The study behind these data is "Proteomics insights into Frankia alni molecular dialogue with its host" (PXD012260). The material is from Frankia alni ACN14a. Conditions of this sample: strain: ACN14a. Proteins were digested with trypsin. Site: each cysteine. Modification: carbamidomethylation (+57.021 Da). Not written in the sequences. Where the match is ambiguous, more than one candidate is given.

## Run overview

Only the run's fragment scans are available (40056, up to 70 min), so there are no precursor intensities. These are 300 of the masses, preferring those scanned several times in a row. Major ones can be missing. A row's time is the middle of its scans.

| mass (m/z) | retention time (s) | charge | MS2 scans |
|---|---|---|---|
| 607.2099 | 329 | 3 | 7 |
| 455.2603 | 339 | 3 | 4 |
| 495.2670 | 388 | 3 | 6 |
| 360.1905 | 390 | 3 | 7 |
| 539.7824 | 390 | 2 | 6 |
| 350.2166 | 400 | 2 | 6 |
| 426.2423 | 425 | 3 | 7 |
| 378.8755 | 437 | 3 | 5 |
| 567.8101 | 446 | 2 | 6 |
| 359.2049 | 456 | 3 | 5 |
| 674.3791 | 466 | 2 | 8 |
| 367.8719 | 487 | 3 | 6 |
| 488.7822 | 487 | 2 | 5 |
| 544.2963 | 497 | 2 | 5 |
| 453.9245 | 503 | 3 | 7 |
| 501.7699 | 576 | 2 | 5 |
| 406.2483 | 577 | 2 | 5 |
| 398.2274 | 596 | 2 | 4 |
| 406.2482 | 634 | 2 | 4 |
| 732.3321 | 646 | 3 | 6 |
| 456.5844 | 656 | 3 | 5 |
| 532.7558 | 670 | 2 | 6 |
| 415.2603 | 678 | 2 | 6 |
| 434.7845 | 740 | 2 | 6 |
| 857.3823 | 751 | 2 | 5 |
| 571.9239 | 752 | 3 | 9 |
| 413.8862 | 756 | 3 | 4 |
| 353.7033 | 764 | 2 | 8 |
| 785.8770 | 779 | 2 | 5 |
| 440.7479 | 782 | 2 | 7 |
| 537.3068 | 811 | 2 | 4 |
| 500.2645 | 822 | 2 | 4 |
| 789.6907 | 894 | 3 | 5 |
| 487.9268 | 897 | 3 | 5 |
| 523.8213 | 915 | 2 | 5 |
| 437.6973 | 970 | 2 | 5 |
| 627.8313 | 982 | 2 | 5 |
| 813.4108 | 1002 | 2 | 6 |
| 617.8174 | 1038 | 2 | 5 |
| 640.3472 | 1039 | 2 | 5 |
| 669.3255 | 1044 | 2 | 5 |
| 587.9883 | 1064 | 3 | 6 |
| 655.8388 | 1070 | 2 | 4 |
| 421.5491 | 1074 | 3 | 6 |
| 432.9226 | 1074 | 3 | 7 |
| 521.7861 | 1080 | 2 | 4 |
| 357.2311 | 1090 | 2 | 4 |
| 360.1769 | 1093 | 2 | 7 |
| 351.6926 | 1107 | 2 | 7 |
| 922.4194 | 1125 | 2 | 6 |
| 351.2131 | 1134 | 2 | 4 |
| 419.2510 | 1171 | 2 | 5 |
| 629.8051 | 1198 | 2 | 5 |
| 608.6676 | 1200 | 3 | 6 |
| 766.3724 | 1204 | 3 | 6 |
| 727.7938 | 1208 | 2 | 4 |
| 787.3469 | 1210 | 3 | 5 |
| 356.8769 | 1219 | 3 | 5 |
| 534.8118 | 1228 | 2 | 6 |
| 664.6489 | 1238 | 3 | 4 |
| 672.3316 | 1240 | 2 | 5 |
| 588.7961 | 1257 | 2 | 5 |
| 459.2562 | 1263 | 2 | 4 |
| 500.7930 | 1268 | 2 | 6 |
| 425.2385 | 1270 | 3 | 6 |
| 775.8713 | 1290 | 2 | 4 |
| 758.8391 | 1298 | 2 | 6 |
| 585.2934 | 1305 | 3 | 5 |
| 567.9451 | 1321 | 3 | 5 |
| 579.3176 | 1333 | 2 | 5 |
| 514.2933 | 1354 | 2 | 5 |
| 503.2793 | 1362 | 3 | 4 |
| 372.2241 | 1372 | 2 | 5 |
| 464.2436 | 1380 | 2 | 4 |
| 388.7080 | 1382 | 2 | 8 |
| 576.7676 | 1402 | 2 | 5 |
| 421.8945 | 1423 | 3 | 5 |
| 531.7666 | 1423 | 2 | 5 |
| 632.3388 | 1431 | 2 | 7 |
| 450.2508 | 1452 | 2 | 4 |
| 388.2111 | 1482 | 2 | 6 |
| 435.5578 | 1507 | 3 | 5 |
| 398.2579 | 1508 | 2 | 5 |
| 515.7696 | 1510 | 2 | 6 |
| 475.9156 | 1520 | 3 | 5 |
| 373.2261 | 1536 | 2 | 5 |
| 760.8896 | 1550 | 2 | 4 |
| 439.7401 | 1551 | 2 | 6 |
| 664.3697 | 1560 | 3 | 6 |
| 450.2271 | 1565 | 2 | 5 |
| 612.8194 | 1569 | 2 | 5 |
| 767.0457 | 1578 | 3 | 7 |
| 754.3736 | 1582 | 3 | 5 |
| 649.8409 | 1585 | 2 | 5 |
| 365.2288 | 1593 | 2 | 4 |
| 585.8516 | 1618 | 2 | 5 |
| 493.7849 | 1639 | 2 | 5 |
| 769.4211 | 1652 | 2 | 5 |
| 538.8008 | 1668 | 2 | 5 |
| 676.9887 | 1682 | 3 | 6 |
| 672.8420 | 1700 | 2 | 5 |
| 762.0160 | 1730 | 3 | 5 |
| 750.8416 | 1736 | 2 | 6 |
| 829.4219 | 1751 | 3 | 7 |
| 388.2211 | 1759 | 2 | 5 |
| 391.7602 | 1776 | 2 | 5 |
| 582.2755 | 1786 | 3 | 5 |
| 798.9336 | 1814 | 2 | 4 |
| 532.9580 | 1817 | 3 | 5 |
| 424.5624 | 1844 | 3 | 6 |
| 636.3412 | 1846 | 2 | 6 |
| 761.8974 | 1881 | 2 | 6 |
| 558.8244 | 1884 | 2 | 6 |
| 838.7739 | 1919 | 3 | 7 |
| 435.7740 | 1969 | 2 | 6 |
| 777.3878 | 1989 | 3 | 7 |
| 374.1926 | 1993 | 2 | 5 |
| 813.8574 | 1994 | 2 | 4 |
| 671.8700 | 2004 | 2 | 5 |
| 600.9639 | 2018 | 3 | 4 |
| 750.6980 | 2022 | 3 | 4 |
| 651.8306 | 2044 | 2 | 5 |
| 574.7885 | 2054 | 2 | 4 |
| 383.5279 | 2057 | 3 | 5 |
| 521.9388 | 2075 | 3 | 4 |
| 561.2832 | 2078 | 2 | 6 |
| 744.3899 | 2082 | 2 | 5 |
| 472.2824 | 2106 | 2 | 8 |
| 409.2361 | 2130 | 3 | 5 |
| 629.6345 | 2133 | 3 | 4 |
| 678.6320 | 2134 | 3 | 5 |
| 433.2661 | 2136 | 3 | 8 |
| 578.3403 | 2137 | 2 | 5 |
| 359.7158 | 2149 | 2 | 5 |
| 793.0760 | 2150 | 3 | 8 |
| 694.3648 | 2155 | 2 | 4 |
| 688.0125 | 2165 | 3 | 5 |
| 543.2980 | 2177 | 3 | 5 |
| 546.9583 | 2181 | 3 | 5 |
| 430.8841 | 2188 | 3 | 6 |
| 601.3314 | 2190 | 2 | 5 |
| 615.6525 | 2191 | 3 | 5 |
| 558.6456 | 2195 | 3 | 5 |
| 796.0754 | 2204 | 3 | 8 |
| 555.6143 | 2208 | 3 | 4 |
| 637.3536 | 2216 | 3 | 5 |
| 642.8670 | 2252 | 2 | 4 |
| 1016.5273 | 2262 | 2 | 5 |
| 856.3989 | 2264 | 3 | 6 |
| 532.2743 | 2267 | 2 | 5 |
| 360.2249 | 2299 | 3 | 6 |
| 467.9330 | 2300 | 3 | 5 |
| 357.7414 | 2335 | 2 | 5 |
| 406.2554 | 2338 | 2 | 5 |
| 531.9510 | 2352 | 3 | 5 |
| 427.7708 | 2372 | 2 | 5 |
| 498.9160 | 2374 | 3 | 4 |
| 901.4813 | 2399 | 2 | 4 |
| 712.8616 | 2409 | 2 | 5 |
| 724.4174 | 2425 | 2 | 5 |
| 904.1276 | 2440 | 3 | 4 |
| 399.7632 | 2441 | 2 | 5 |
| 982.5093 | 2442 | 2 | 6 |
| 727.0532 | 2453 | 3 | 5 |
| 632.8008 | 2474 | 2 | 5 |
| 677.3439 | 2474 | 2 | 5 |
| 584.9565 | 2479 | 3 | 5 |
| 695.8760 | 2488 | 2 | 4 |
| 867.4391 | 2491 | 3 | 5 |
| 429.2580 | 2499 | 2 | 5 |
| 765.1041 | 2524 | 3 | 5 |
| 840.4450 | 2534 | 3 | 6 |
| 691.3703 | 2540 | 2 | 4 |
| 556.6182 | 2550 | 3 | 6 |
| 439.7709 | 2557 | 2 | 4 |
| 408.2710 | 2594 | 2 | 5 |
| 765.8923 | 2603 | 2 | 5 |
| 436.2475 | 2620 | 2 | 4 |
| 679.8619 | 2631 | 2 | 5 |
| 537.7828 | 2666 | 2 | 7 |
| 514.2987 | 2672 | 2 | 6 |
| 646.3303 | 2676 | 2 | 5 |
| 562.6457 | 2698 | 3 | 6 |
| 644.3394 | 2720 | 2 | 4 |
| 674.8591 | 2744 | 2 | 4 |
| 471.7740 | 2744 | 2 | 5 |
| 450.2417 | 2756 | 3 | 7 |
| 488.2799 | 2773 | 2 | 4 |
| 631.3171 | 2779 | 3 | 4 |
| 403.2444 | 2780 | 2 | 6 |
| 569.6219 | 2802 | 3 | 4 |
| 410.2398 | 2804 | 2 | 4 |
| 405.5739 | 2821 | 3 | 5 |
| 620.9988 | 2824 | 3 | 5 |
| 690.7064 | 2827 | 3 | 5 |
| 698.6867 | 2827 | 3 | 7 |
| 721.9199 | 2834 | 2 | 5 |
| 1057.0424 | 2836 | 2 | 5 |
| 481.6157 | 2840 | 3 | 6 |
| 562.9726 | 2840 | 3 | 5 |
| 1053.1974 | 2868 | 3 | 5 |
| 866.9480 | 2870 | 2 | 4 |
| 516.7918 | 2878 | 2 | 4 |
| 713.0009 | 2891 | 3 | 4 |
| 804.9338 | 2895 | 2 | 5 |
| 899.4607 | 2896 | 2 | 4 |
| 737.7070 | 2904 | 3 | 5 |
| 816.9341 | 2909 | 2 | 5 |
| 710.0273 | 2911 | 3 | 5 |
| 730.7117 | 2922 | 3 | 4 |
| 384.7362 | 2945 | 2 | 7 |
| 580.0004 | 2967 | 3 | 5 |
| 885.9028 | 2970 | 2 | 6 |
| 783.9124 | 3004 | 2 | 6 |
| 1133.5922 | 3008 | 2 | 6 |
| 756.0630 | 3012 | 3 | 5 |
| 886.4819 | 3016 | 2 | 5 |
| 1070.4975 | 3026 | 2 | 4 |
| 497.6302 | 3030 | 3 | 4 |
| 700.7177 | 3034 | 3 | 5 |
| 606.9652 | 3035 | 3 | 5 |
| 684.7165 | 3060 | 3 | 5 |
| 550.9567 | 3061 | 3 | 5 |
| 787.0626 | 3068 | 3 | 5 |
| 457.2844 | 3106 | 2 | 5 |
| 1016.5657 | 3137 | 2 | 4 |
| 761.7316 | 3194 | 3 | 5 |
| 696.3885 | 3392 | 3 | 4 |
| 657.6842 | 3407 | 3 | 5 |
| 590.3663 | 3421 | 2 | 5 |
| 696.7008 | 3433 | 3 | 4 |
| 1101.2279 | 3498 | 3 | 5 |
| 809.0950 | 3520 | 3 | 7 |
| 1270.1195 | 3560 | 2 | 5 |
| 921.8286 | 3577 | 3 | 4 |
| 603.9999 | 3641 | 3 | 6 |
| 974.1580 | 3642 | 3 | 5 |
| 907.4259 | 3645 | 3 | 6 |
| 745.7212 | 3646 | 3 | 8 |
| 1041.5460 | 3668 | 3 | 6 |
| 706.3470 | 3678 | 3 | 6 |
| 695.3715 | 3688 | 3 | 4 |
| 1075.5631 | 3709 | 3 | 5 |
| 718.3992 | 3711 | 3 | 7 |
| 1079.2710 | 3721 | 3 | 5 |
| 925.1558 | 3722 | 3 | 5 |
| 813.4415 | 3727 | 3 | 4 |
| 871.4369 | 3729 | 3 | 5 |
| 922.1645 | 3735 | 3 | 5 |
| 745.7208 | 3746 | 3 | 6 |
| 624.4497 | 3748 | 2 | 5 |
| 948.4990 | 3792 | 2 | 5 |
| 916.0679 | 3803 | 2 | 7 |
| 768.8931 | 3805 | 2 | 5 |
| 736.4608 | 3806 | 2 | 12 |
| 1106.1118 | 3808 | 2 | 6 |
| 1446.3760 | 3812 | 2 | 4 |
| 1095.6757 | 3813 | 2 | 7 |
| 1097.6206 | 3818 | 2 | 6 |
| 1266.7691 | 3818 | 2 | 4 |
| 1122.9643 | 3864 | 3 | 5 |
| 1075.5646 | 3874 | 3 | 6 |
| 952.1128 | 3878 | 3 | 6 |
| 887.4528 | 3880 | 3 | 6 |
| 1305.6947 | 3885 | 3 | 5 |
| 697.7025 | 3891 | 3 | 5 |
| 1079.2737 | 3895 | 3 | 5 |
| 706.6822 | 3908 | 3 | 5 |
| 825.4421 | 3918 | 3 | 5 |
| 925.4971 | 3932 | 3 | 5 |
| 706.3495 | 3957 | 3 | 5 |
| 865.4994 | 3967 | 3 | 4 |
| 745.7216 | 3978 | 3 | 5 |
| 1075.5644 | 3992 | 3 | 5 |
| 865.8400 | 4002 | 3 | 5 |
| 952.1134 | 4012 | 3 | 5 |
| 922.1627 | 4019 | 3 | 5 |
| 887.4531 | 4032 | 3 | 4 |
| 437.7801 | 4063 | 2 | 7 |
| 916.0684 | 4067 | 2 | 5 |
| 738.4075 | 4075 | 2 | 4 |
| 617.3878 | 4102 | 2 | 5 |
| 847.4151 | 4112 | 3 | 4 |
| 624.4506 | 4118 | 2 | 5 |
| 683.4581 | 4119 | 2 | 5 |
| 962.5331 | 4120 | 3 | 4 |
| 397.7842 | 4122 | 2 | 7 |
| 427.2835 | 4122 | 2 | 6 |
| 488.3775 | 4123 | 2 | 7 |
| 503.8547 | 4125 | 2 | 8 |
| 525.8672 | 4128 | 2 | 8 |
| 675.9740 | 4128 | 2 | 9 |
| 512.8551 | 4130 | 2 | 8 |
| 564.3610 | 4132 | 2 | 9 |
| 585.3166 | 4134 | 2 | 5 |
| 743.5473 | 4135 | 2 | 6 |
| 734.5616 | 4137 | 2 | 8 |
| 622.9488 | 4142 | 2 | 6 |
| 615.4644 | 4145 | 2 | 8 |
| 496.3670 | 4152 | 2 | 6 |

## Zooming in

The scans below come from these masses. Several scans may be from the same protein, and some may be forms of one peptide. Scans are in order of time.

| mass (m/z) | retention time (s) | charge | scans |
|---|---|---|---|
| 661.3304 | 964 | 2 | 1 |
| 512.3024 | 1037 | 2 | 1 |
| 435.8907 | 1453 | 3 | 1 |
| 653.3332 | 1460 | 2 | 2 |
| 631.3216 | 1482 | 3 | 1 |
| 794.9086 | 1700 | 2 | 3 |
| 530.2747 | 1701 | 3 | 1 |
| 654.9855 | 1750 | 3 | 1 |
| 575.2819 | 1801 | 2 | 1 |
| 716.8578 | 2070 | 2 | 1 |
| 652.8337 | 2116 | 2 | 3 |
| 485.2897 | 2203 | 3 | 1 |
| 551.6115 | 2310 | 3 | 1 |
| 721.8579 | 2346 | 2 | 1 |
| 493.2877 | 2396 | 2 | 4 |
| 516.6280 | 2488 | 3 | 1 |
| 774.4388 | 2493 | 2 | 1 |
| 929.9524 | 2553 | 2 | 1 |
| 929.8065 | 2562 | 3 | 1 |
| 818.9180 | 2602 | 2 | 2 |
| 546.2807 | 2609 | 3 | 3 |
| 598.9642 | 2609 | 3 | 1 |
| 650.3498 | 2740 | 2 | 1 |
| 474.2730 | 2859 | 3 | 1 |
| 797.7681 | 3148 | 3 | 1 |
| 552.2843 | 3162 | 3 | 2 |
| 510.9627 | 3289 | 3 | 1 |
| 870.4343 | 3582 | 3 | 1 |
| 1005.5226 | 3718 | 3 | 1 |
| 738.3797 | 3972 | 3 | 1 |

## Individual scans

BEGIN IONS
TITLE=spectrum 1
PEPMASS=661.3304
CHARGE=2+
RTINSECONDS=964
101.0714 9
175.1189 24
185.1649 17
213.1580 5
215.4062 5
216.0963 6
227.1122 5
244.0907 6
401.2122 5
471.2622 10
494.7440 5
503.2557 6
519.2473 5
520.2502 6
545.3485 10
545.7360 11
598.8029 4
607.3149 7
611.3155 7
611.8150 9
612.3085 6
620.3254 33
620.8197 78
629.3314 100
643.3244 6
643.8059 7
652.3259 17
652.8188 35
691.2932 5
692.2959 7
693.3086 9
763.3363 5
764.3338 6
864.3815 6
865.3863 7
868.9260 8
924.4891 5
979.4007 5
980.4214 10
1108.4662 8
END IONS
Annotation: 175.12 y1 +R, 545.35 y4 +LTR, 503.26 y8^2+, 216.10 b2 +QS, 471.26 y8-CH4SO^2+, 494.74 y8-NH3^2+, 101.07 a1, 629.33 precursor-CH4SO^2+, 652.33 precursor-H2O^2+, 652.82 precursor-NH3^2+
Interpretation: QSTPTM[Oxidation]DLTRR
Est. probability: 90%

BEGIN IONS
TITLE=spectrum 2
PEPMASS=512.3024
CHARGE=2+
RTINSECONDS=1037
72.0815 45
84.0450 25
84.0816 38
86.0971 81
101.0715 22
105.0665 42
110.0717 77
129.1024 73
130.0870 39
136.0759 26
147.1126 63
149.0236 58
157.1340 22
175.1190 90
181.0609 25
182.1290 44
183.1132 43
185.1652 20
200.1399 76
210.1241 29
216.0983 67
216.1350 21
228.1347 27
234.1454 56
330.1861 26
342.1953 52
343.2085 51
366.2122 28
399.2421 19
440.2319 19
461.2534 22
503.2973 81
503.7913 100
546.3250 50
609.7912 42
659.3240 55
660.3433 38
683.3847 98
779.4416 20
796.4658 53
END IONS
Annotation: 147.11 y1 +K, 234.15 y2 +S, 546.33 y5 +AQL, 683.38 y6 +H, 342.20 y6^2+, 796.47 y7 +L, 228.13 b2 +QV, 129.10 y1-H2O, 130.09 y1-NH3, 216.14 y2-H2O, 779.44 y7-NH3, 210.12 b2-H2O, 461.25 b4-NH3, 660.34 b6-NH3, 330.19 b6-H2O^2+, 101.07 a1, 200.14 a2, 503.30 precursor-H2O^2+, 503.79 precursor-NH3^2+, 72.08 Imm-V, 84.05 Imm-Q-NH3, 84.08 Imm-K-NH3, 86.10 Imm-L/I, 110.07 Imm-H
Interpretation: QVLHAQLSK
Est. probability: 99%

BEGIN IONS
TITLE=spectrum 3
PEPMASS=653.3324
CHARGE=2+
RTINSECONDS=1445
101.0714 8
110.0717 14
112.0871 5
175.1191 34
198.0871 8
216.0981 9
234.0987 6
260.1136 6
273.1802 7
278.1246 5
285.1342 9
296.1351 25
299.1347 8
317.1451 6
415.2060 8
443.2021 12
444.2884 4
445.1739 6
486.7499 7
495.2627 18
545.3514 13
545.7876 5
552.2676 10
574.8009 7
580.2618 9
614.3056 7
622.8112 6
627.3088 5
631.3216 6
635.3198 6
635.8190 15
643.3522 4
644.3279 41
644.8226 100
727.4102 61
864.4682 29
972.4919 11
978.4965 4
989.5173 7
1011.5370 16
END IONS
Compared with scan 1, the neutral mass is about 16.00 Da lighter. Shared peaks include that scan's b2, y1 and y4. Moved by the same mass, divided by the ion's charge: scan 1's y8^2+ to 495.26.
Annotation: 175.12 y1 +R, 545.35 y4 +LTR, 989.52 y8, 495.26 y8^2+, 545.79 y9^2+ +T, 216.10 b2 +QS, 317.15 b3 +T, 643.35 y5-NH3, 972.49 y8-NH3, 486.75 y8-NH3^2+, 198.09 b2-H2O, 299.13 b3-H2O, 101.07 a1, 644.33 precursor-H2O^2+, 644.82 precursor-NH3^2+, 445.17 PTMD internal, 112.09 Imm-R-NH3
Interpretation: QSTPTMDLTRR
Est. probability: 90%
Probable second peptide in the scan: GTHFHPGELVGR, 2+, precursor 653.84. Ions: 296.14 b3, 443.20 b4, 580.26 b5, 727.41 y7, 864.47 y8, 1011.54 y9

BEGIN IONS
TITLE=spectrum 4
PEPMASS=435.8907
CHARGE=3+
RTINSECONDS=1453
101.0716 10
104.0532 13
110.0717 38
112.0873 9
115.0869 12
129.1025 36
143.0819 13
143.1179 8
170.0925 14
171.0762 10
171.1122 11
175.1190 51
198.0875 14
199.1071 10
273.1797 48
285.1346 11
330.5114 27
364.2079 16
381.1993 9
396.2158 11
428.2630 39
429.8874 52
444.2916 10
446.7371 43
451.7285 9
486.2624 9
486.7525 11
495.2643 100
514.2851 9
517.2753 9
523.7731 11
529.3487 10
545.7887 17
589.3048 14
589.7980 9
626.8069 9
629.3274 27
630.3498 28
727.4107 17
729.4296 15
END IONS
Same neutral mass as scan 3, in a different charge state and at about the same time. Shared peaks include scan 3's y1, y8^2+ and y9^2+.
Annotation: 175.12 y1 +R, 273.18 y4^2+ +LTR, 396.22 y6^2+ +MD, 446.74 y7^2+ +T, 495.26 y8^2+ +P, 330.51 y8^3+, 545.79 y9^2+ +T, 589.30 y10^2+ +S, 486.26 y8-H2O^2+, 486.75 y8-NH3^2+, 198.09 b2-H2O, 101.07 a1, 429.89 precursor-H2O^3+, 171.11 TP-CO internal, 199.11 TP internal, 104.05 Imm-M, 112.09 Imm-R-NH3
Interpretation: QSTPTMDLTRR
Est. probability: 99%

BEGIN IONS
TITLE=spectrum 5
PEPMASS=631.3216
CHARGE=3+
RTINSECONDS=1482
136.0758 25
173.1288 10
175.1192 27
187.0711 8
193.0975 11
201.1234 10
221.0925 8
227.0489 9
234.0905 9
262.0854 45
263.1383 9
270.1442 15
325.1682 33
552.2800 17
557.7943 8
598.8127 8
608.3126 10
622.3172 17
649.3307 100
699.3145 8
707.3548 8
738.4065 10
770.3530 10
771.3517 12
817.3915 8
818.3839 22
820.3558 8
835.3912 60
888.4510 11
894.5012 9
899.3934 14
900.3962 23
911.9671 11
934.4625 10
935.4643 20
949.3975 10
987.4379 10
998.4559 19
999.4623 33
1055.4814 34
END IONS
Annotation: 175.12 y1 +R, 552.28 y4 +TFE, 649.33 y5 +P, 325.17 y5^2+, 835.39 y7 +GE, 998.46 y8 +Y, 1055.48 y9 +G, 818.38 y15^2+, 738.41 b7, 894.50 b9 +VG, 557.79 b11^2+ +YG, 622.32 b12^2+ +E, 817.39 y7-H2O, 173.13 TV-CO internal, 187.07 EG internal, 193.10 GY-CO internal, 201.12 TV internal, 221.09 GY internal, 136.08 Imm-Y
Interpretation: KKPPEGTVGYGEPTFER
Est. probability: 99%

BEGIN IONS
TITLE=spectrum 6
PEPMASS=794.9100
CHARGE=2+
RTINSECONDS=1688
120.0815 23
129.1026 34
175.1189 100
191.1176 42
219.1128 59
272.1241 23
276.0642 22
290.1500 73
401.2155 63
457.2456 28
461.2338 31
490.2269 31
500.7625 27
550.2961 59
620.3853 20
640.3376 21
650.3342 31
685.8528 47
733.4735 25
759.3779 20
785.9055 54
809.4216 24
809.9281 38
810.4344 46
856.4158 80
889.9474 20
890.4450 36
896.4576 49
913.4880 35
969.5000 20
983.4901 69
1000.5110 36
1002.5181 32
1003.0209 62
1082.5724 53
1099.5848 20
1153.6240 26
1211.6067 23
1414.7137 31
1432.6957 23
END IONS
Annotation: 175.12 y1 +R, 913.49 y7, 457.25 y7^2+, 1000.51 y8 +S, 500.76 y8^2+, 1099.58 y9 +V, 550.30 y9^2+, 650.33 y11^2+ +AE, 685.85 y12^2+ +A, 219.11 b2 +AF, 290.15 b3 +A, 490.23 b5 +AE, 896.46 y7-NH3, 983.49 y8-NH3, 1211.61 y10-NH3, 191.12 a2, 785.91 precursor-H2O^2+, 272.12 AAE internal, 120.08 Imm-F
Interpretation: AFAAEVSPQEEVRR
Est. probability: 99%

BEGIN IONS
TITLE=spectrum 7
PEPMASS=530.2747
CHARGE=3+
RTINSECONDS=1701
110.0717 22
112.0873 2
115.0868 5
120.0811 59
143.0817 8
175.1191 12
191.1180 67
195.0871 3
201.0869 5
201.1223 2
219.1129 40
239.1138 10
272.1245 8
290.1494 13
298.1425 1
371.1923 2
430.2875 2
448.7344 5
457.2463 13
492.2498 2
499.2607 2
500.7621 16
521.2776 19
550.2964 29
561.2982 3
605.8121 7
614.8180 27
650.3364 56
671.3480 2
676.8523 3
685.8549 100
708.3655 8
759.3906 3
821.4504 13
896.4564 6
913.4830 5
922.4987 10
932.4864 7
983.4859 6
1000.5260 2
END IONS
Same neutral mass as scan 6, in a different charge state and at about the same time. Shared peaks include scan 6's y1, y7, y7^2+, y8, y8^2+, y9^2+, y11^2+ and y12^2+.
Annotation: 175.12 y1 +R, 430.29 y3 +VR, 913.48 y7, 457.25 y7^2+, 1000.53 y8 +S, 500.76 y8^2+, 550.30 y9^2+ +V, 614.82 y10^2+ +E, 650.34 y11^2+ +A, 685.85 y12^2+ +A, 759.39 y13^2+ +F, 219.11 b2 +AF, 290.15 b3 +A, 671.35 y5-NH3, 896.46 y7-NH3, 448.73 y7-NH3^2+, 983.49 y8-NH3, 492.25 y8-NH3^2+, 605.81 y10-H2O^2+, 676.85 y12-H2O^2+, 191.12 a2, 115.09 AA-CO internal, 143.08 AA internal, 201.09 AE internal, 272.12 AAE internal, 371.19 AAEV internal, 112.09 Imm-R-NH3, 120.08 Imm-F
Interpretation: AFAAEVSPQEEVRR
Est. probability: 99%
Probable second peptide in the scan: HTIFGEVTR, 2+, precursor 530.28. Ions: 239.11 b2, 561.30 y5, 708.37 y6, 821.45 y7, 922.50 y8

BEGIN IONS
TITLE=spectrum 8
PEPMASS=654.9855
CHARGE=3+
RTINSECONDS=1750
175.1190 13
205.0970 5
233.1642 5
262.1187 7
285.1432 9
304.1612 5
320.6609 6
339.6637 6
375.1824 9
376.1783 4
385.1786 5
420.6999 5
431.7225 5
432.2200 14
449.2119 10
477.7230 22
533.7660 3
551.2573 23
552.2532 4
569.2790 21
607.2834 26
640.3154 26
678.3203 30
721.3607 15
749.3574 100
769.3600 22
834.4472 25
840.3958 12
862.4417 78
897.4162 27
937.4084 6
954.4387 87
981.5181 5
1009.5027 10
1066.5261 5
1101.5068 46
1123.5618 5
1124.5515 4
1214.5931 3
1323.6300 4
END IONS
Annotation: 175.12 y1 +R, 304.16 y2 +E, 432.22 y3 +Q, 569.28 y4 +H, 285.14 y4^2+, 640.32 y5 +A, 320.66 y5^2+, 769.36 y6 +E, 385.18 y6^2+, 840.40 y7 +A, 420.70 y7^2+, 897.42 y8 +G, 449.21 y8^2+, 954.44 y9 +G, 477.72 y9^2+, 1101.51 y10 +F, 551.26 y10^2+, 1214.59 y11 +L, 607.28 b5, 678.32 b6 +A, 339.66 b6^2+, 749.36 b7 +A, 375.18 b7^2+, 862.44 b8 +L, 431.72 b8^2+, 1009.50 b9 +F, 1066.53 b10 +G, 533.77 b10^2+, 1123.56 b11 +G, 1323.63 b13 +AE, 552.25 y4-NH3, 376.18 y6-H2O^2+, 937.41 y9-NH3, 721.36 a7, 834.45 a8, 981.52 a9, 205.10 FG internal, 262.12 FGG internal
Interpretation: RAYTDAALFGGAEAHQER
Est. probability: 99%

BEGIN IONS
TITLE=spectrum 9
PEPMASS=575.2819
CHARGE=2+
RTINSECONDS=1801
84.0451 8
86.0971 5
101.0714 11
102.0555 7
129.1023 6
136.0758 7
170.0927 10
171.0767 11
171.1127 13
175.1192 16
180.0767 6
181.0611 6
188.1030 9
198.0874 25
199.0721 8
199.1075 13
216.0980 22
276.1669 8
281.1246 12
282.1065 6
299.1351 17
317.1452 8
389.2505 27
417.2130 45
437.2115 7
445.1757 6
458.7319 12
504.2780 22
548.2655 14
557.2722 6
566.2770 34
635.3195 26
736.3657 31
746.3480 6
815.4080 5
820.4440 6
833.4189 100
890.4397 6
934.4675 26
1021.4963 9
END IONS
Compared with scan 3, the neutral mass is about 156.10 Da lighter. The peaks in common include that scan's b2, b3 and y1. Moved by the same mass, divided by the ion's charge: scan 3's y4 to 389.25 (y3 here), y8 to 833.42 (y7 here), y8^2+ to 417.21 (y7^2+ here).
Annotation: 175.12 y1 +R, 276.17 y2 +T, 389.25 y3 +L, 504.28 y4 +D, 635.32 y5 +M, 736.37 y6 +T, 833.42 y7 +P, 417.21 y7^2+, 934.47 y8 +T, 1021.50 y9 +S, 216.10 b2 +QS, 317.15 b3 +T, 815.41 y7-H2O, 458.73 y8-H2O^2+, 198.09 b2-H2O, 199.07 b2-NH3, 299.14 b3-H2O, 101.07 a1, 188.10 a2, 566.28 precursor-H2O^2+, 171.11 TP-CO internal, 199.11 TP internal, 445.18 PTMD internal, 84.05 Imm-Q-NH3, 86.10 Imm-L/I
Interpretation: QSTPTMDLTR
Est. probability: 99%

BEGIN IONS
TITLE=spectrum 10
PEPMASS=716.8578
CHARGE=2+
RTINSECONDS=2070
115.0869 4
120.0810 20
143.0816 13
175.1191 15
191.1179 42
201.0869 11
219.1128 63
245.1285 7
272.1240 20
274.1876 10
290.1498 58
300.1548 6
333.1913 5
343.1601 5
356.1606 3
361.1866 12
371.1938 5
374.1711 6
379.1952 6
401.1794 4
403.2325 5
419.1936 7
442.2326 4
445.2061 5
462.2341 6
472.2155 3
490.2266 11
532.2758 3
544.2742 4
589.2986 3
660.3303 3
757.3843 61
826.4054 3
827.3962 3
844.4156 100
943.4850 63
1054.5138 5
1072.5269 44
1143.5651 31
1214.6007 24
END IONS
Against scan 7, this peptide measures about 156.10 Da lighter. Recurring here: scan 7's b2, b3 and y1. Shifted by that mass, divided by the ion's charge: that scan's y3 to 274.19 (y2 here), y7 to 757.38 (y6 here), y7^2+ to 379.20 (y6^2+ here), y8 to 844.42 (y7 here).
Annotation: 175.12 y1 +R, 274.19 y2 +V, 403.23 y3 +E, 532.28 y4 +E, 660.33 y5 +Q, 757.38 y6 +P, 379.20 y6^2+, 844.42 y7 +S, 943.49 y8 +V, 1072.53 y9 +E, 1143.57 y10 +A, 1214.60 y11 +A, 219.11 b2 +AF, 290.15 b3 +A, 361.19 b4 +A, 490.23 b5 +E, 589.30 b6 +V, 826.41 y7-H2O, 827.40 y7-NH3, 1054.51 y9-H2O, 472.22 b5-H2O, 191.12 a2, 333.19 a4, 462.23 a5, 115.09 AA-CO internal, 143.08 AA internal, 201.09 AE internal, 272.12 AAE internal, 300.15 AEV internal, 371.19 AAEV internal, 419.19 FAAE internal, 120.08 Imm-F
Interpretation: AFAAEVSPQEEVR
Est. probability: 99%

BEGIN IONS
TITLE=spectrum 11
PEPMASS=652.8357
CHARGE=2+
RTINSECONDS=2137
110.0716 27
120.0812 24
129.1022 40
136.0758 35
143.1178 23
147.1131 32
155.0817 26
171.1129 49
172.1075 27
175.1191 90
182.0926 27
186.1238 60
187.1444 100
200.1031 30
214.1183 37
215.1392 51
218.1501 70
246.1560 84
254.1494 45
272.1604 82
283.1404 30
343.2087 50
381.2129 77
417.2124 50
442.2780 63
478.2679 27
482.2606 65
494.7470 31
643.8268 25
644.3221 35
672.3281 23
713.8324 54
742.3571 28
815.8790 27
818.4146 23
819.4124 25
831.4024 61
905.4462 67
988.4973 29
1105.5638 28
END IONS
Annotation: 175.12 y1 +R, 246.16 y2 +A, 343.21 y3 +P, 442.28 y4 +V, 818.41 y7 +FND, 905.45 y8 +S, 1105.56 y10 +TV, 200.10 b2 +QA, 182.09 b2-H2O, 283.14 b3-H2O, 172.11 a2, 643.83 precursor-H2O^2+, 644.32 precursor-NH3^2+, 254.15 ATV-H2O internal, 272.16 ATV internal, 120.08 Imm-F
Interpretation: QATVSFNDVPAR
Est. probability: 99%

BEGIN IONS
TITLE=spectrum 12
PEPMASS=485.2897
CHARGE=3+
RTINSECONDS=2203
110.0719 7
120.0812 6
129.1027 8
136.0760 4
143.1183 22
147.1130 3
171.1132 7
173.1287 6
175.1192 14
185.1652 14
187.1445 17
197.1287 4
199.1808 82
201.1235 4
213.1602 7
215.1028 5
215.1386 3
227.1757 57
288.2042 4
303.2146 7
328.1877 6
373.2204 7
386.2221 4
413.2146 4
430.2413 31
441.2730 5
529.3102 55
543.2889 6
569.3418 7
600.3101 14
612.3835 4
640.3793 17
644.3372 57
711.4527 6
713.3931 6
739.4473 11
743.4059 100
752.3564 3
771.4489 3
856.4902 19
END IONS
Annotation: 147.11 y1 +K, 543.29 y6, 600.31 y7 +G, 713.39 y8 +I, 569.34 b5, 640.38 b6 +A, 739.45 b7 +V, 129.10 y1-H2O, 612.38 a6, 711.45 a7
Interpretation: RGEILAVIGPNGAGK with an M+2 precursor
Est. probability: 80%

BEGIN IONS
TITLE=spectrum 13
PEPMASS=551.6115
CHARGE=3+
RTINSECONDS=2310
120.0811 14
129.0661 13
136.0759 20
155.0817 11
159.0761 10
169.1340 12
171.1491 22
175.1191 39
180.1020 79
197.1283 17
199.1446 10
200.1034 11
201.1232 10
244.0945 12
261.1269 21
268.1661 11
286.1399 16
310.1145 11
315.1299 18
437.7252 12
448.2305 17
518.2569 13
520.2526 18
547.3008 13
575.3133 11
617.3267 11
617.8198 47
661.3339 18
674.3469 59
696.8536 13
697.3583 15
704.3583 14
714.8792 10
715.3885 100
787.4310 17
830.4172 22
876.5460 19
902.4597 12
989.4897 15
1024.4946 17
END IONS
Annotation: 175.12 y1 +R, 448.23 y3 +WS, 547.30 y4 +V, 715.39 y6 +PA, 830.42 y7 +D, 1024.49 y9 +GH, 617.82 y11^2+ +PL, 661.33 y12^2+ +S, 696.85 y13^2+ +A, 261.13 b2 +LM[Oxidation], 197.13 b2-CH4SO, 268.17 b3-CH4SO, 310.11 GHD internal, 520.25 PLGHD internal, 697.36 y13^2+ isotope
Interpretation: LM[Oxidation]ASPLGHDPAVWSR
Est. probability: 99%

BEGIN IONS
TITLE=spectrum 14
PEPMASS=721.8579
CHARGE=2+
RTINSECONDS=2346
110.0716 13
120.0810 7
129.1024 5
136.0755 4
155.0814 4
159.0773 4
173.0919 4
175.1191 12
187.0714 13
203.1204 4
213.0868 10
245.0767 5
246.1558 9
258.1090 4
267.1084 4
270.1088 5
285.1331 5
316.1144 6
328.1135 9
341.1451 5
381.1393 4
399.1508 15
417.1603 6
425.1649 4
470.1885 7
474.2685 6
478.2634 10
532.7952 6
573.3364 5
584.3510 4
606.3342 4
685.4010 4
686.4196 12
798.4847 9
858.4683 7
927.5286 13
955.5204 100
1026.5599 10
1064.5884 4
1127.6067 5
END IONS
Annotation: 175.12 y1 +R, 246.16 y2 +A, 474.27 y4 +VE, 573.34 y5 +V, 686.42 y6 +L, 858.47 y8 +GD, 955.52 y9 +P, 478.26 y9^2+, 1026.56 y10 +A, 1127.61 y11 +T, 187.07 b2 +AD, 316.11 b3 +E, 417.16 b4 +T, 399.15 b4-H2O, 470.19 b5-H2O, 159.08 a2, 155.08 PG internal, 173.09 TA internal, 245.08 DE internal, 270.11 PGD internal, 341.15 APGD internal
Interpretation: ADETAPGDLVVEAR
Est. probability: 99%

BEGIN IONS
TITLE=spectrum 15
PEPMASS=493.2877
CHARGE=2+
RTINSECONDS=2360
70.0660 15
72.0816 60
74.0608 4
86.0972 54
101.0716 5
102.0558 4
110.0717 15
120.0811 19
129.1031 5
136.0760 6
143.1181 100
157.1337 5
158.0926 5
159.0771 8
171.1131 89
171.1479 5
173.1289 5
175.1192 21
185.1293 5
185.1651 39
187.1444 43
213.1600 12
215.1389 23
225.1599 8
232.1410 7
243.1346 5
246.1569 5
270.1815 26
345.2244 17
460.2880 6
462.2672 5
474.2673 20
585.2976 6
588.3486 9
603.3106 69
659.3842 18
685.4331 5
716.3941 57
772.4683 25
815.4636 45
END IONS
Annotation: 175.12 y1 +R, 232.14 y2 +G, 345.22 y3 +L, 474.27 y4 +E, 603.31 y5 +E, 716.39 y6 +I, 815.46 y7 +V, 171.11 b2 +AV, 270.18 b3 +V, 158.09 y1-NH3, 585.30 y5-H2O, 143.12 a2, 185.17 VI-CO internal, 213.16 VI internal, 215.14 IE-CO internal, 243.13 IE internal, 72.08 Imm-V, 86.10 Imm-L/I, 102.06 Imm-E
Interpretation: AVVIEELGR
Est. probability: 99%

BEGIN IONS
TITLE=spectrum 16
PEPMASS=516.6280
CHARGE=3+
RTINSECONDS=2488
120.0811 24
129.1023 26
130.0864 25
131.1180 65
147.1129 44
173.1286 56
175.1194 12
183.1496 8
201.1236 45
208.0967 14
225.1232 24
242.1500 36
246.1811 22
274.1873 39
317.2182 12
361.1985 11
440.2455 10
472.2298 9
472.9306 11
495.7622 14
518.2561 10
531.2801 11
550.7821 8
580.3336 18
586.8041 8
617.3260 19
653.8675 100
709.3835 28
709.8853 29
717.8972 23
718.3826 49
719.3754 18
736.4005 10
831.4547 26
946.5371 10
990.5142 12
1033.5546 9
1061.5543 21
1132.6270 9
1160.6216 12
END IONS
Annotation: 147.11 y1 +K, 246.18 y2 +V, 317.22 y3 +A, 736.40 y7, 946.54 y9 +PI, 580.33 y11^2+ +GR, 653.87 y12^2+ +F, 717.90 y13^2+ +Q, 242.15 b2 +LQ, 129.10 y1-H2O, 130.09 y1-NH3, 718.38 y7-H2O, 719.38 y7-NH3, 709.38 y13-NH3^2+, 225.12 b2-NH3, 361.20 FGR internal, 120.08 Imm-F, 709.89 y13-NH3^2+ isotope
Interpretation: LQFGRPIGSFQAVK
Est. probability: 99%

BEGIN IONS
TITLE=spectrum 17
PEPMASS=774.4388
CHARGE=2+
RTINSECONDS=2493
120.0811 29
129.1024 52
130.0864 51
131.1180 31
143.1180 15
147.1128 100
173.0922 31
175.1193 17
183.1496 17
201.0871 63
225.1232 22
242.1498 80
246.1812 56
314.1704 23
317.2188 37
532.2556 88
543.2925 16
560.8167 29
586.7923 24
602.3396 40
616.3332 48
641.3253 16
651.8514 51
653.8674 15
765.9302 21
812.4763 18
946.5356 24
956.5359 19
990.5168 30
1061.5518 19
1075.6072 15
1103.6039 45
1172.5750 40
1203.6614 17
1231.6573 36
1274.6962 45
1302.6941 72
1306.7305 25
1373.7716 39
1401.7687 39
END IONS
The same neutral mass as scan 16, in a different charge state and at about the same time. Shared peaks include that scan's b2, y1, y2, y3, y9 and y12^2+.
Annotation: 147.11 y1 +K, 246.18 y2 +V, 317.22 y3 +A, 946.54 y9, 1306.73 y12 +FGR, 653.87 y12^2+, 242.15 b2 +LQ, 602.34 b5 +FGR, 812.48 b7 +PI, 956.54 b9 +GS, 1103.60 b10 +F, 1231.66 b11 +Q, 616.33 b11^2+, 1302.69 b12 +A, 651.85 b12^2+, 1401.77 b13 +V, 129.10 y1-H2O, 130.09 y1-NH3, 225.12 b2-NH3, 543.29 b10-H2O^2+, 1075.61 a10, 1203.66 a11, 1274.70 a12, 1373.77 a13, 765.93 precursor-NH3^2+, 120.08 Imm-F
Interpretation: LQFGRPIGSFQAVK
Est. probability: 99%

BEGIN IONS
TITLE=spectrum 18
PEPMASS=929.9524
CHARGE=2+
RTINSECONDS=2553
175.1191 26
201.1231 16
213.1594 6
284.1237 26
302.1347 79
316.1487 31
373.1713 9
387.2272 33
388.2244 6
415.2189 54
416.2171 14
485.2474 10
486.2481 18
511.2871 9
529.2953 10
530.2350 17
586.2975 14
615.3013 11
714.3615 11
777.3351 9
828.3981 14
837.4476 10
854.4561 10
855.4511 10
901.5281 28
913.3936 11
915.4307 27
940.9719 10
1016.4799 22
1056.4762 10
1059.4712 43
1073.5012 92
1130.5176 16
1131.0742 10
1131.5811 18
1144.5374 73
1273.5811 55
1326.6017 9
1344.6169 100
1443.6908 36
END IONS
Annotation: 175.12 y1 +R, 485.25 y3 +FY, 586.30 y4 +T, 828.40 y6 +NQ, 915.43 y7 +S, 1016.48 y8 +T, 1073.50 y9 +G, 1273.58 y11 +EA, 1344.62 y12 +A, 1443.69 y13 +V, 302.13 b3 +VSD, 415.22 b4 +I, 714.36 b7 +VAE, 1144.54 b12, 1056.48 y9-NH3, 1326.60 y12-H2O, 284.12 b3-H2O, 213.16 IV internal, 316.15 SDI internal
Interpretation: VSDIVAEAGTSNQTFYR with an M+1 precursor
Est. probability: 99%

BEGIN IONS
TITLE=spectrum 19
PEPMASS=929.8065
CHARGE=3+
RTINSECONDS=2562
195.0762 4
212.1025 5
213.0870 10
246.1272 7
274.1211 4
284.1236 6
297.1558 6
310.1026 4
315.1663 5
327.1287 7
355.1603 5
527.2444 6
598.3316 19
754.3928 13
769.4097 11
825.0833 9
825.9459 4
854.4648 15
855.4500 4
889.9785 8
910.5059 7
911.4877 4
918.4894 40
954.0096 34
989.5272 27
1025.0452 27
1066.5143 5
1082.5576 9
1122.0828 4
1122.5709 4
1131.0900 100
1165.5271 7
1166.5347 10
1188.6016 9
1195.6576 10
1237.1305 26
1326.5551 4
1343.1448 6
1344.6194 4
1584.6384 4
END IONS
Annotation: 910.51 y9, 1195.66 y11 +ER, 598.33 y11^2+, 769.41 y15^2+, 825.95 y16^2+ +L, 854.46 y17^2+ +G, 889.98 y18^2+ +A, 918.49 y19^2+ +G, 954.01 y20^2+ +A, 989.53 y21^2+ +A, 1025.05 y22^2+ +A, 1082.56 y23^2+ +D, 1131.09 y24^2+ +P, 1188.60 y25^2+ +D, 1237.13 y26^2+ +P, 825.08 y26^3+, 315.17 b3 +LSN, 527.24 b5 +PD, 1122.08 y24-H2O^2+, 1122.57 y24-NH3^2+, 297.16 b3-H2O, 212.10 NP internal, 213.09 PD internal, 284.12 PDA internal, 327.13 NPD internal, 355.16 PDAA internal
Interpretation: LSNPDPDAAAGAGLGAVDERPPAVTGNVR
Est. probability: 99%

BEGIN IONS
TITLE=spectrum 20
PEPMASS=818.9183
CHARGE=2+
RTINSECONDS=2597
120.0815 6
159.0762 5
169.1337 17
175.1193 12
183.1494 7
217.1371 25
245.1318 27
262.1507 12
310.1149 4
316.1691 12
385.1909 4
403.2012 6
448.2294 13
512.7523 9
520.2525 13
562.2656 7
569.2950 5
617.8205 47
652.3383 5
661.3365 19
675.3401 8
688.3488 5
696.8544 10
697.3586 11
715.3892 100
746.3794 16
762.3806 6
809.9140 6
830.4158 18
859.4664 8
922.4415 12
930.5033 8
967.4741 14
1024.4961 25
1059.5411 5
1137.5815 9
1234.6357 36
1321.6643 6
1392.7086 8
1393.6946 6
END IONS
Against scan 13, the neutral mass is about 15.99 Da lighter. Shared peaks include scan 13's y1, y3, y6, y7, y9, y11^2+, y12^2+ and y13^2+. Moved by the same mass: that scan's b2 to 245.13.
Annotation: 175.12 y1 +R, 262.15 y2 +S, 448.23 y3 +W, 715.39 y6 +PAV, 830.42 y7 +D, 967.47 y8 +H, 1024.50 y9 +G, 512.75 y9^2+, 1137.58 y10 +L, 569.30 y10^2+, 1234.64 y11 +P, 617.82 y11^2+, 1321.66 y12 +S, 661.34 y12^2+, 1392.71 y13 +A, 696.85 y13^2+, 762.38 y14^2+ +M, 245.13 b2 +LM, 316.17 b3 +A, 403.20 b4 +S, 922.44 b9, 688.35 b13^2+, 385.19 b4-H2O, 217.14 a2, 809.91 precursor-H2O^2+, 159.08 AS internal, 310.11 GHD internal, 520.25 PLGHD internal, 697.36 y13^2+ isotope
Interpretation: LMASPLGHDPAVWSR
Est. probability: 99%
Probable second peptide in the scan: FSSEEEAIAIANDSR, 2+, precursor 819.88. Ions: 675.34 y6, 746.38 y7, 859.47 y8, 930.50 y9, 1059.54 y10

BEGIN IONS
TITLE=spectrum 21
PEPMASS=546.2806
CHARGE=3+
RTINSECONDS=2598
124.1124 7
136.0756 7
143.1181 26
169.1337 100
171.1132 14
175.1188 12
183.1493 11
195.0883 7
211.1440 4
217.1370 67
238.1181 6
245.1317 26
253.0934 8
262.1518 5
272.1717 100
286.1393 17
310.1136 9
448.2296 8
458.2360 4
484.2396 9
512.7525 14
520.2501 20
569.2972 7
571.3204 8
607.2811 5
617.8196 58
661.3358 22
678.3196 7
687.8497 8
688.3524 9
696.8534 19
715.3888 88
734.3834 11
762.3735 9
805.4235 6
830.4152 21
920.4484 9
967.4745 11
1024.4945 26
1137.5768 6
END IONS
The same neutral mass as scan 20, at another charge and at about the same time. Recurring here: scan 20's y9, y9^2+, y10, y10^2+, y11^2+, y12^2+, y13^2+ and y14^2+.
Annotation: 175.12 y1 +R, 262.15 y2 +S, 448.23 y3 +W, 715.39 y6 +PAV, 830.42 y7 +D, 967.47 y8 +H, 484.24 y8^2+, 1024.49 y9 +G, 512.75 y9^2+, 1137.58 y10 +L, 569.30 y10^2+, 617.82 y11^2+ +P, 661.34 y12^2+ +S, 696.85 y13^2+ +A, 762.37 y14^2+ +M, 245.13 b2 +LM, 687.85 y13-H2O^2+, 217.14 a2, 143.12 LG-CO internal, 171.11 LG internal, 183.15 PL-CO internal, 195.09 GH internal, 211.14 PL internal, 253.09 HD internal, 310.11 GHD internal, 520.25 PLGHD internal, 688.35 y13-H2O^2+ isotope
Interpretation: LMASPLGHDPAVWSR
Est. probability: 99%

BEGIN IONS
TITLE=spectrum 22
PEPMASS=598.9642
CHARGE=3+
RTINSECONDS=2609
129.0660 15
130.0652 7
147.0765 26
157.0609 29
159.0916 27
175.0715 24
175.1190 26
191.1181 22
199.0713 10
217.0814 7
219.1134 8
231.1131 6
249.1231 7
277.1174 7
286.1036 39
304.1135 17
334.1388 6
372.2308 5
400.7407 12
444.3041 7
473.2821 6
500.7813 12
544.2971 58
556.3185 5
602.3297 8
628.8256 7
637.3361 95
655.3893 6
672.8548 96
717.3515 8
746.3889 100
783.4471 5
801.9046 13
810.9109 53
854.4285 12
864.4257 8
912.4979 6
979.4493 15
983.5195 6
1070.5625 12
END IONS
Annotation: 175.12 y1 +R, 444.30 y3 +LR, 400.74 y6^2+ +QVE, 500.78 y8^2+ +AE, 544.30 y9^2+ +S, 637.34 y10^2+ +W, 672.85 y11^2+ +A, 746.39 y12^2+ +F, 810.91 y13^2+ +E, 854.43 y14^2+ +S, 175.07 b2 +SS, 304.11 b3 +E, 556.32 y4-NH3, 655.39 y5-NH3, 783.45 y6-NH3, 912.50 y7-NH3, 983.52 y8-NH3, 1070.56 y9-NH3, 628.83 y10-NH3^2+, 801.90 y13-H2O^2+, 157.06 b2-H2O, 286.10 b3-H2O, 147.08 a2, 191.12 FA-CO internal, 199.07 SE-H2O internal, 217.08 SE internal, 219.11 FA internal, 249.12 EF-CO internal, 277.12 EF internal, 159.09 Imm-W
Interpretation: SSEFAWSAEQVELRR
Est. probability: 99%

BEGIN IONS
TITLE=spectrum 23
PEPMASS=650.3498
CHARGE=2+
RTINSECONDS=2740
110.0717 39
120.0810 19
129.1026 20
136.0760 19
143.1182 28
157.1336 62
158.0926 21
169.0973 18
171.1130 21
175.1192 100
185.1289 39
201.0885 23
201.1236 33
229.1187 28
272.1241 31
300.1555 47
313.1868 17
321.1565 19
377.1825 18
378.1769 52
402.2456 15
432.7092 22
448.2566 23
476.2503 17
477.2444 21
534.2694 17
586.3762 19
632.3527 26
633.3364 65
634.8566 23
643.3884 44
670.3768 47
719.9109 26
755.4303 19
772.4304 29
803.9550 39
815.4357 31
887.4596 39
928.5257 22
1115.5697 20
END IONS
Annotation: 175.12 y1 +R, 402.25 y4 +GAV, 643.39 y7 +GAL, 772.43 y8 +E, 887.46 y9 +D, 1115.57 y11 +DL, 185.13 b2 +LA, 300.16 b3 +D, 158.09 y1-NH3, 157.13 a2, 313.19 ALGA internal
Interpretation: LADLDEGALGAVR
Est. probability: 99%

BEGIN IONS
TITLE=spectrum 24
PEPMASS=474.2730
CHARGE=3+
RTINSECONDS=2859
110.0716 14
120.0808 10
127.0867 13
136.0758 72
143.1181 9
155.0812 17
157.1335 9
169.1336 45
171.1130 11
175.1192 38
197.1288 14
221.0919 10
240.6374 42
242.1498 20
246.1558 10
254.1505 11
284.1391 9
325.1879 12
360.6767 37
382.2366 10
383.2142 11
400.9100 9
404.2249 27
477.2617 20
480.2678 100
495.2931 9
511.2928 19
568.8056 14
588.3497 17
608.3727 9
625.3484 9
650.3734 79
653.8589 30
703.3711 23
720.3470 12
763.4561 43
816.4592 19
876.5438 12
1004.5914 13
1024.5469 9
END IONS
Annotation: 175.12 y1 +R, 246.16 y2 +A, 383.21 y3 +H, 480.27 y4 +P, 240.64 y4^2+, 650.37 y6 +GL, 763.46 y7 +L, 382.24 y7^2+, 876.54 y8 +I, 1004.59 y10 +GA, 400.91 y12^3+ +PV, 221.09 b2 +YG, 127.09 GP-CO internal, 143.12 LG-CO internal, 155.08 GP internal, 169.13 PV-CO internal, 171.11 LG internal, 197.13 PV internal, 242.15 GAI internal, 254.15 GPV internal, 325.19 PVGA internal, 110.07 Imm-H, 136.08 Imm-Y
Interpretation: YGPVGAILGLPHAR
Est. probability: 99%
Probable second peptide in the scan: LPWAHLDIAGTAR, 3+, precursor 474.26. Ions: 404.22 y4, 588.35 y6, 703.37 y7, 816.46 y8, 1024.55 y10

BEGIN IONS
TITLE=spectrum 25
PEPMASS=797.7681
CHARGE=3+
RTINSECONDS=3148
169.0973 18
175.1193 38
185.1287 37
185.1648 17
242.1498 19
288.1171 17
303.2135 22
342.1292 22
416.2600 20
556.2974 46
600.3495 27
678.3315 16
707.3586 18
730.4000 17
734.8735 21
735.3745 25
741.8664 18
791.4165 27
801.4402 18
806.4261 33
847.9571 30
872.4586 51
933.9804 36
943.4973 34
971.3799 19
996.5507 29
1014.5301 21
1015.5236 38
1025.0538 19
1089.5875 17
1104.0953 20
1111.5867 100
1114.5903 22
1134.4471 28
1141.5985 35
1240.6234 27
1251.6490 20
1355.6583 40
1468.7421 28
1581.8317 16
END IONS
Annotation: 175.12 y1 +R, 303.21 y2 +K, 600.35 y5 +PAE, 872.46 y8 +GTN, 943.50 y9 +A, 1014.53 y10 +A, 1111.59 y11 +P, 556.30 y11^2+, 1240.62 y12 +E, 1355.66 y13 +D, 678.33 y13^2+, 1468.74 y14 +L, 734.87 y14^2+, 1581.83 y15 +L, 791.42 y15^2+, 847.96 y16^2+ +L, 996.55 y19^2+ +PSL, 1025.05 y20^2+ +G, 1104.10 y22^2+ +GT, 185.13 b2 +AL, 242.15 b3 +G, 169.10 PA internal, 342.13 DEP internal, 735.37 y14^2+ isotope
Interpretation: ALGTGPSLLLLDEPAAGTNPAEKR
Est. probability: 99%

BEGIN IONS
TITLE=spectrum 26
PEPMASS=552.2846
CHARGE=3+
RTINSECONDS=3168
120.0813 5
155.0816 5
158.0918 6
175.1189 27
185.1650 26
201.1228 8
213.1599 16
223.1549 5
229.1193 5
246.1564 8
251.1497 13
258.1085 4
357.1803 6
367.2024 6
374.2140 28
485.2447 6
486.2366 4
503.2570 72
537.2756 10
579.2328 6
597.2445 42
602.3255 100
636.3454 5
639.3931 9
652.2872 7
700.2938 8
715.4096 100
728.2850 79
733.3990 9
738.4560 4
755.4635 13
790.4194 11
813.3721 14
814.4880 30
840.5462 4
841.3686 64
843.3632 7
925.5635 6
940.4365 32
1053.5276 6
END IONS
Annotation: 175.12 y1 +R, 246.16 y2 +A, 374.21 y3 +Q, 503.26 y4 +E, 602.33 y5 +V, 715.41 y6 +L, 251.15 b2 +HL, 597.24 b5 +CAD, 728.29 b6 +M, 841.37 b7 +L, 940.44 b8 +V, 1053.53 b9 +L, 158.09 y1-NH3, 485.24 y4-H2O, 579.23 b5-H2O, 223.15 a2, 700.29 a6, 813.37 a7, 185.17 LV-CO internal, 201.12 VE-CO internal, 213.16 LV internal, 229.12 VE internal, 258.11 EQ internal
Interpretation: HLCADMLVLVEQAR
Est. probability: 99%

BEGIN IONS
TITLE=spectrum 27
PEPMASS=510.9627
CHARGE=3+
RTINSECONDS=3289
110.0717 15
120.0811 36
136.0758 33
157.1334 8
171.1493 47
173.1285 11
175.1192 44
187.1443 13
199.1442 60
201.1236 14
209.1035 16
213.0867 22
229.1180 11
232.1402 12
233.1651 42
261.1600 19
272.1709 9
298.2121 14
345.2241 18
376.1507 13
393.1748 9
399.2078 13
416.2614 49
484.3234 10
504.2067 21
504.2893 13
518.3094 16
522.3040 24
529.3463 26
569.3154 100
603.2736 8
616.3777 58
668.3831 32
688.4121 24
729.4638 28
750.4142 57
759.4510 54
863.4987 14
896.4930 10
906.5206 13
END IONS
Annotation: 175.12 y1 +R, 399.21 y3 +SH, 569.32 y5 +GL, 668.38 y6 +V, 896.49 y8 +DL, 209.10 b2 +HA, 522.30 b5 +LSL, 750.41 b7 +LD, 863.50 b8 +L, 688.41 y13-H2O^2+, 504.29 b5-H2O, 110.07 Imm-H
Interpretation: HALSLLDLVGLSHR
Est. probability: 99%

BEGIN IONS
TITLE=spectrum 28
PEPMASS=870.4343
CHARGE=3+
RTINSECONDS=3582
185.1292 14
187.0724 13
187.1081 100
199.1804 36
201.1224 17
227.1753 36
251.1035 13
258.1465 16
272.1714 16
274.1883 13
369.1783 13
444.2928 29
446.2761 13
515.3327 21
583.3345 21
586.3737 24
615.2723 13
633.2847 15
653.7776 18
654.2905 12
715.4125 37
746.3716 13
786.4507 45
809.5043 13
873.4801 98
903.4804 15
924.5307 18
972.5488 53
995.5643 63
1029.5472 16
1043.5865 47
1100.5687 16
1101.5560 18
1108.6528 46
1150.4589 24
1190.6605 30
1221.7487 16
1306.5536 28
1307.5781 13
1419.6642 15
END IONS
Annotation: 274.19 y2 +VR, 444.29 y4 +GL, 515.33 y5 +A, 586.37 y6 +A, 715.41 y7 +E, 786.45 y8 +A, 873.48 y9 +S, 972.55 y10 +V, 1043.59 y11 +A, 1190.66 y12 +F, 1150.46 b12, 1306.55 b14 +VG, 653.78 b14^2+, 1419.66 b15 +L, 187.11 a2, 258.15 AVS internal
Interpretation: DVDGDKDGYGGAVGLFAVSAEAAGLVR
Est. probability: 90%

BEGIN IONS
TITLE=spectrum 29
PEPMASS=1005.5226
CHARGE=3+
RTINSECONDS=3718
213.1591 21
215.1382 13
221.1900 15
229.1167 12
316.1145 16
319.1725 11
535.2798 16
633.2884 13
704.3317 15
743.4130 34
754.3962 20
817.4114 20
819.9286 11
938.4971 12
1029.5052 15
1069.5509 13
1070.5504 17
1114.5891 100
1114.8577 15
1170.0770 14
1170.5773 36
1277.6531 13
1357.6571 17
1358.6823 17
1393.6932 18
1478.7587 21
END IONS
Annotation: none
Interpretation: none found

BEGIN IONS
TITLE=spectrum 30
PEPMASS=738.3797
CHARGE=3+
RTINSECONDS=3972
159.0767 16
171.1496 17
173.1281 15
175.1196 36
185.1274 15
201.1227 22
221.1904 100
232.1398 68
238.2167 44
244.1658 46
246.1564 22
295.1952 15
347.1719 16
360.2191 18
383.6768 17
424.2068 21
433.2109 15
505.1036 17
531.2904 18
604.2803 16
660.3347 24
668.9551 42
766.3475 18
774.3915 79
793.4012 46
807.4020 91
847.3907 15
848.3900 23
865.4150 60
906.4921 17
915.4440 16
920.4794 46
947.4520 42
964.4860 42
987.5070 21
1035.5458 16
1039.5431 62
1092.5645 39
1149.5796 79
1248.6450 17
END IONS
Annotation: none
Interpretation: not identified
Several fragments fit a peptide of similar m/z: QEGNHTVVVVGGEIDVYTAPK, 3+, precursor 738.04. Ions: 244.17 y2, 766.35 b7, 865.42 b8, 906.49 y8, 964.49 b9, 1092.56 y10, 1149.58 y11, 1248.65 y12

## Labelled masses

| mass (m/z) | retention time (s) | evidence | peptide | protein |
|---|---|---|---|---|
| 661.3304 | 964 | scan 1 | QSTPTM[Oxidation]DLTRR | Acyl-CoA dehydrogenase (Q0RTP3) |
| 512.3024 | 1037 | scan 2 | QVLHAQLSK | ATP-dependent helicase (Q0RJ87) |
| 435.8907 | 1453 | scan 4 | QSTPTMDLTRR | Acyl-CoA dehydrogenase (Q0RTP3) |
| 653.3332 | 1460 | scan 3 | QSTPTMDLTRR | Acyl-CoA dehydrogenase (Q0RTP3) |
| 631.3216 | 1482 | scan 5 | KKPPEGTVGYGEPTFER | ATP-dependent helicase (Q0RJ87) |
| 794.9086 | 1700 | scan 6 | AFAAEVSPQEEVRR | Acyl-CoA dehydrogenase (Q0RTP3) |
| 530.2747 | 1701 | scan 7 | AFAAEVSPQEEVRR | Acyl-CoA dehydrogenase (Q0RTP3) |
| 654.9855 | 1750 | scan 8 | RAYTDAALFGGAEAHQER | Acyl-CoA dehydrogenase (Q0RTP3) |
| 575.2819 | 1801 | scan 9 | QSTPTMDLTR | Acyl-CoA dehydrogenase (Q0RTP3) |
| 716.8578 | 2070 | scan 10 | AFAAEVSPQEEVR | Acyl-CoA dehydrogenase (Q0RTP3) |
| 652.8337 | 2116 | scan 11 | QATVSFNDVPAR | Acyl-CoA dehydrogenase (Q0RTP3) |
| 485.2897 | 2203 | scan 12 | RGEILAVIGPNGAGK with an M+2 precursor (uncertain) | braF, if the peptide is right |
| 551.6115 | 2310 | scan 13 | LM[Oxidation]ASPLGHDPAVWSR | Acyl-CoA dehydrogenase (Q0RTP3) |
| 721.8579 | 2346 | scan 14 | ADETAPGDLVVEAR | braF |
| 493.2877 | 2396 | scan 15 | AVVIEELGR | Acyl-CoA dehydrogenase (Q0RTP3) |
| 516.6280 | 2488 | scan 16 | LQFGRPIGSFQAVK | Acyl-CoA dehydrogenase (Q0RTP3) |
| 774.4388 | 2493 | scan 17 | LQFGRPIGSFQAVK | Acyl-CoA dehydrogenase (Q0RTP3) |
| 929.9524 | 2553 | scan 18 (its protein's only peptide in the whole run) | VSDIVAEAGTSNQTFYR with an M+1 precursor | TetR transcriptional regulator (Q0RJV9) (rests on one peptide) |
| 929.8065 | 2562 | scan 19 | LSNPDPDAAAGAGLGAVDERPPAVTGNVR | ATP-dependent helicase (Q0RJ87) |
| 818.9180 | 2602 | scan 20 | LMASPLGHDPAVWSR | Acyl-CoA dehydrogenase (Q0RTP3) |
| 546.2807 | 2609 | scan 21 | LMASPLGHDPAVWSR | Acyl-CoA dehydrogenase (Q0RTP3) |
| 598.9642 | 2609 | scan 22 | SSEFAWSAEQVELRR | Acyl-CoA dehydrogenase (Q0RTP3) |
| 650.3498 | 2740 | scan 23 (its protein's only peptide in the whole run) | LADLDEGALGAVR | PucR C-terminal helix-turn-helix domain-containing protein (Q0RTW2) (rests on one peptide) |
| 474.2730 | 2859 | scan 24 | YGPVGAILGLPHAR | braF |
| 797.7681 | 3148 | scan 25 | ALGTGPSLLLLDEPAAGTNPAEKR | braF |
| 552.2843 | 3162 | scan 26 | HLCADMLVLVEQAR | Acyl-CoA dehydrogenase (Q0RTP3) |
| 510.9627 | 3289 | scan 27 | HALSLLDLVGLSHR | braF |
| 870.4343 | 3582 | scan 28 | DVDGDKDGYGGAVGLFAVSAEAAGLVR | Acyl-CoA dehydrogenase (Q0RTP3) |
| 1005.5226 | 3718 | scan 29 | no label | - |
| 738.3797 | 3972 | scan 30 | no label | - |

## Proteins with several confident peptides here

- Scans 1, 3, 4, 6, 7, 8, 9, 10, 11, 13, 15, 16, 17, 20, 21, 22, 26 and 28: 12 peptides of Acyl-CoA dehydrogenase (FRAAL0379, Q0RTP3). These scans cover residues 2-16, 20-48, 75-83, 215-264, 310-337 and 397-414 of its 426 residues.
- Scans 2, 5 and 19: 3 peptides of ATP-dependent helicase (FRAAL3782, Q0RJ87). These scans cover residues 415-431, 563-571 and 707-735 of its 878 residues.
- Scans 14, 24, 25 and 27: 4 peptides of Branched-chain amino acid transport protein (ABC superfamily, atp_bind) (braF, Q0RSQ9). These scans cover residues 9-22, 129-142, 151-164 and 185-208 of its 320 residues. Scan 12 may belong here too.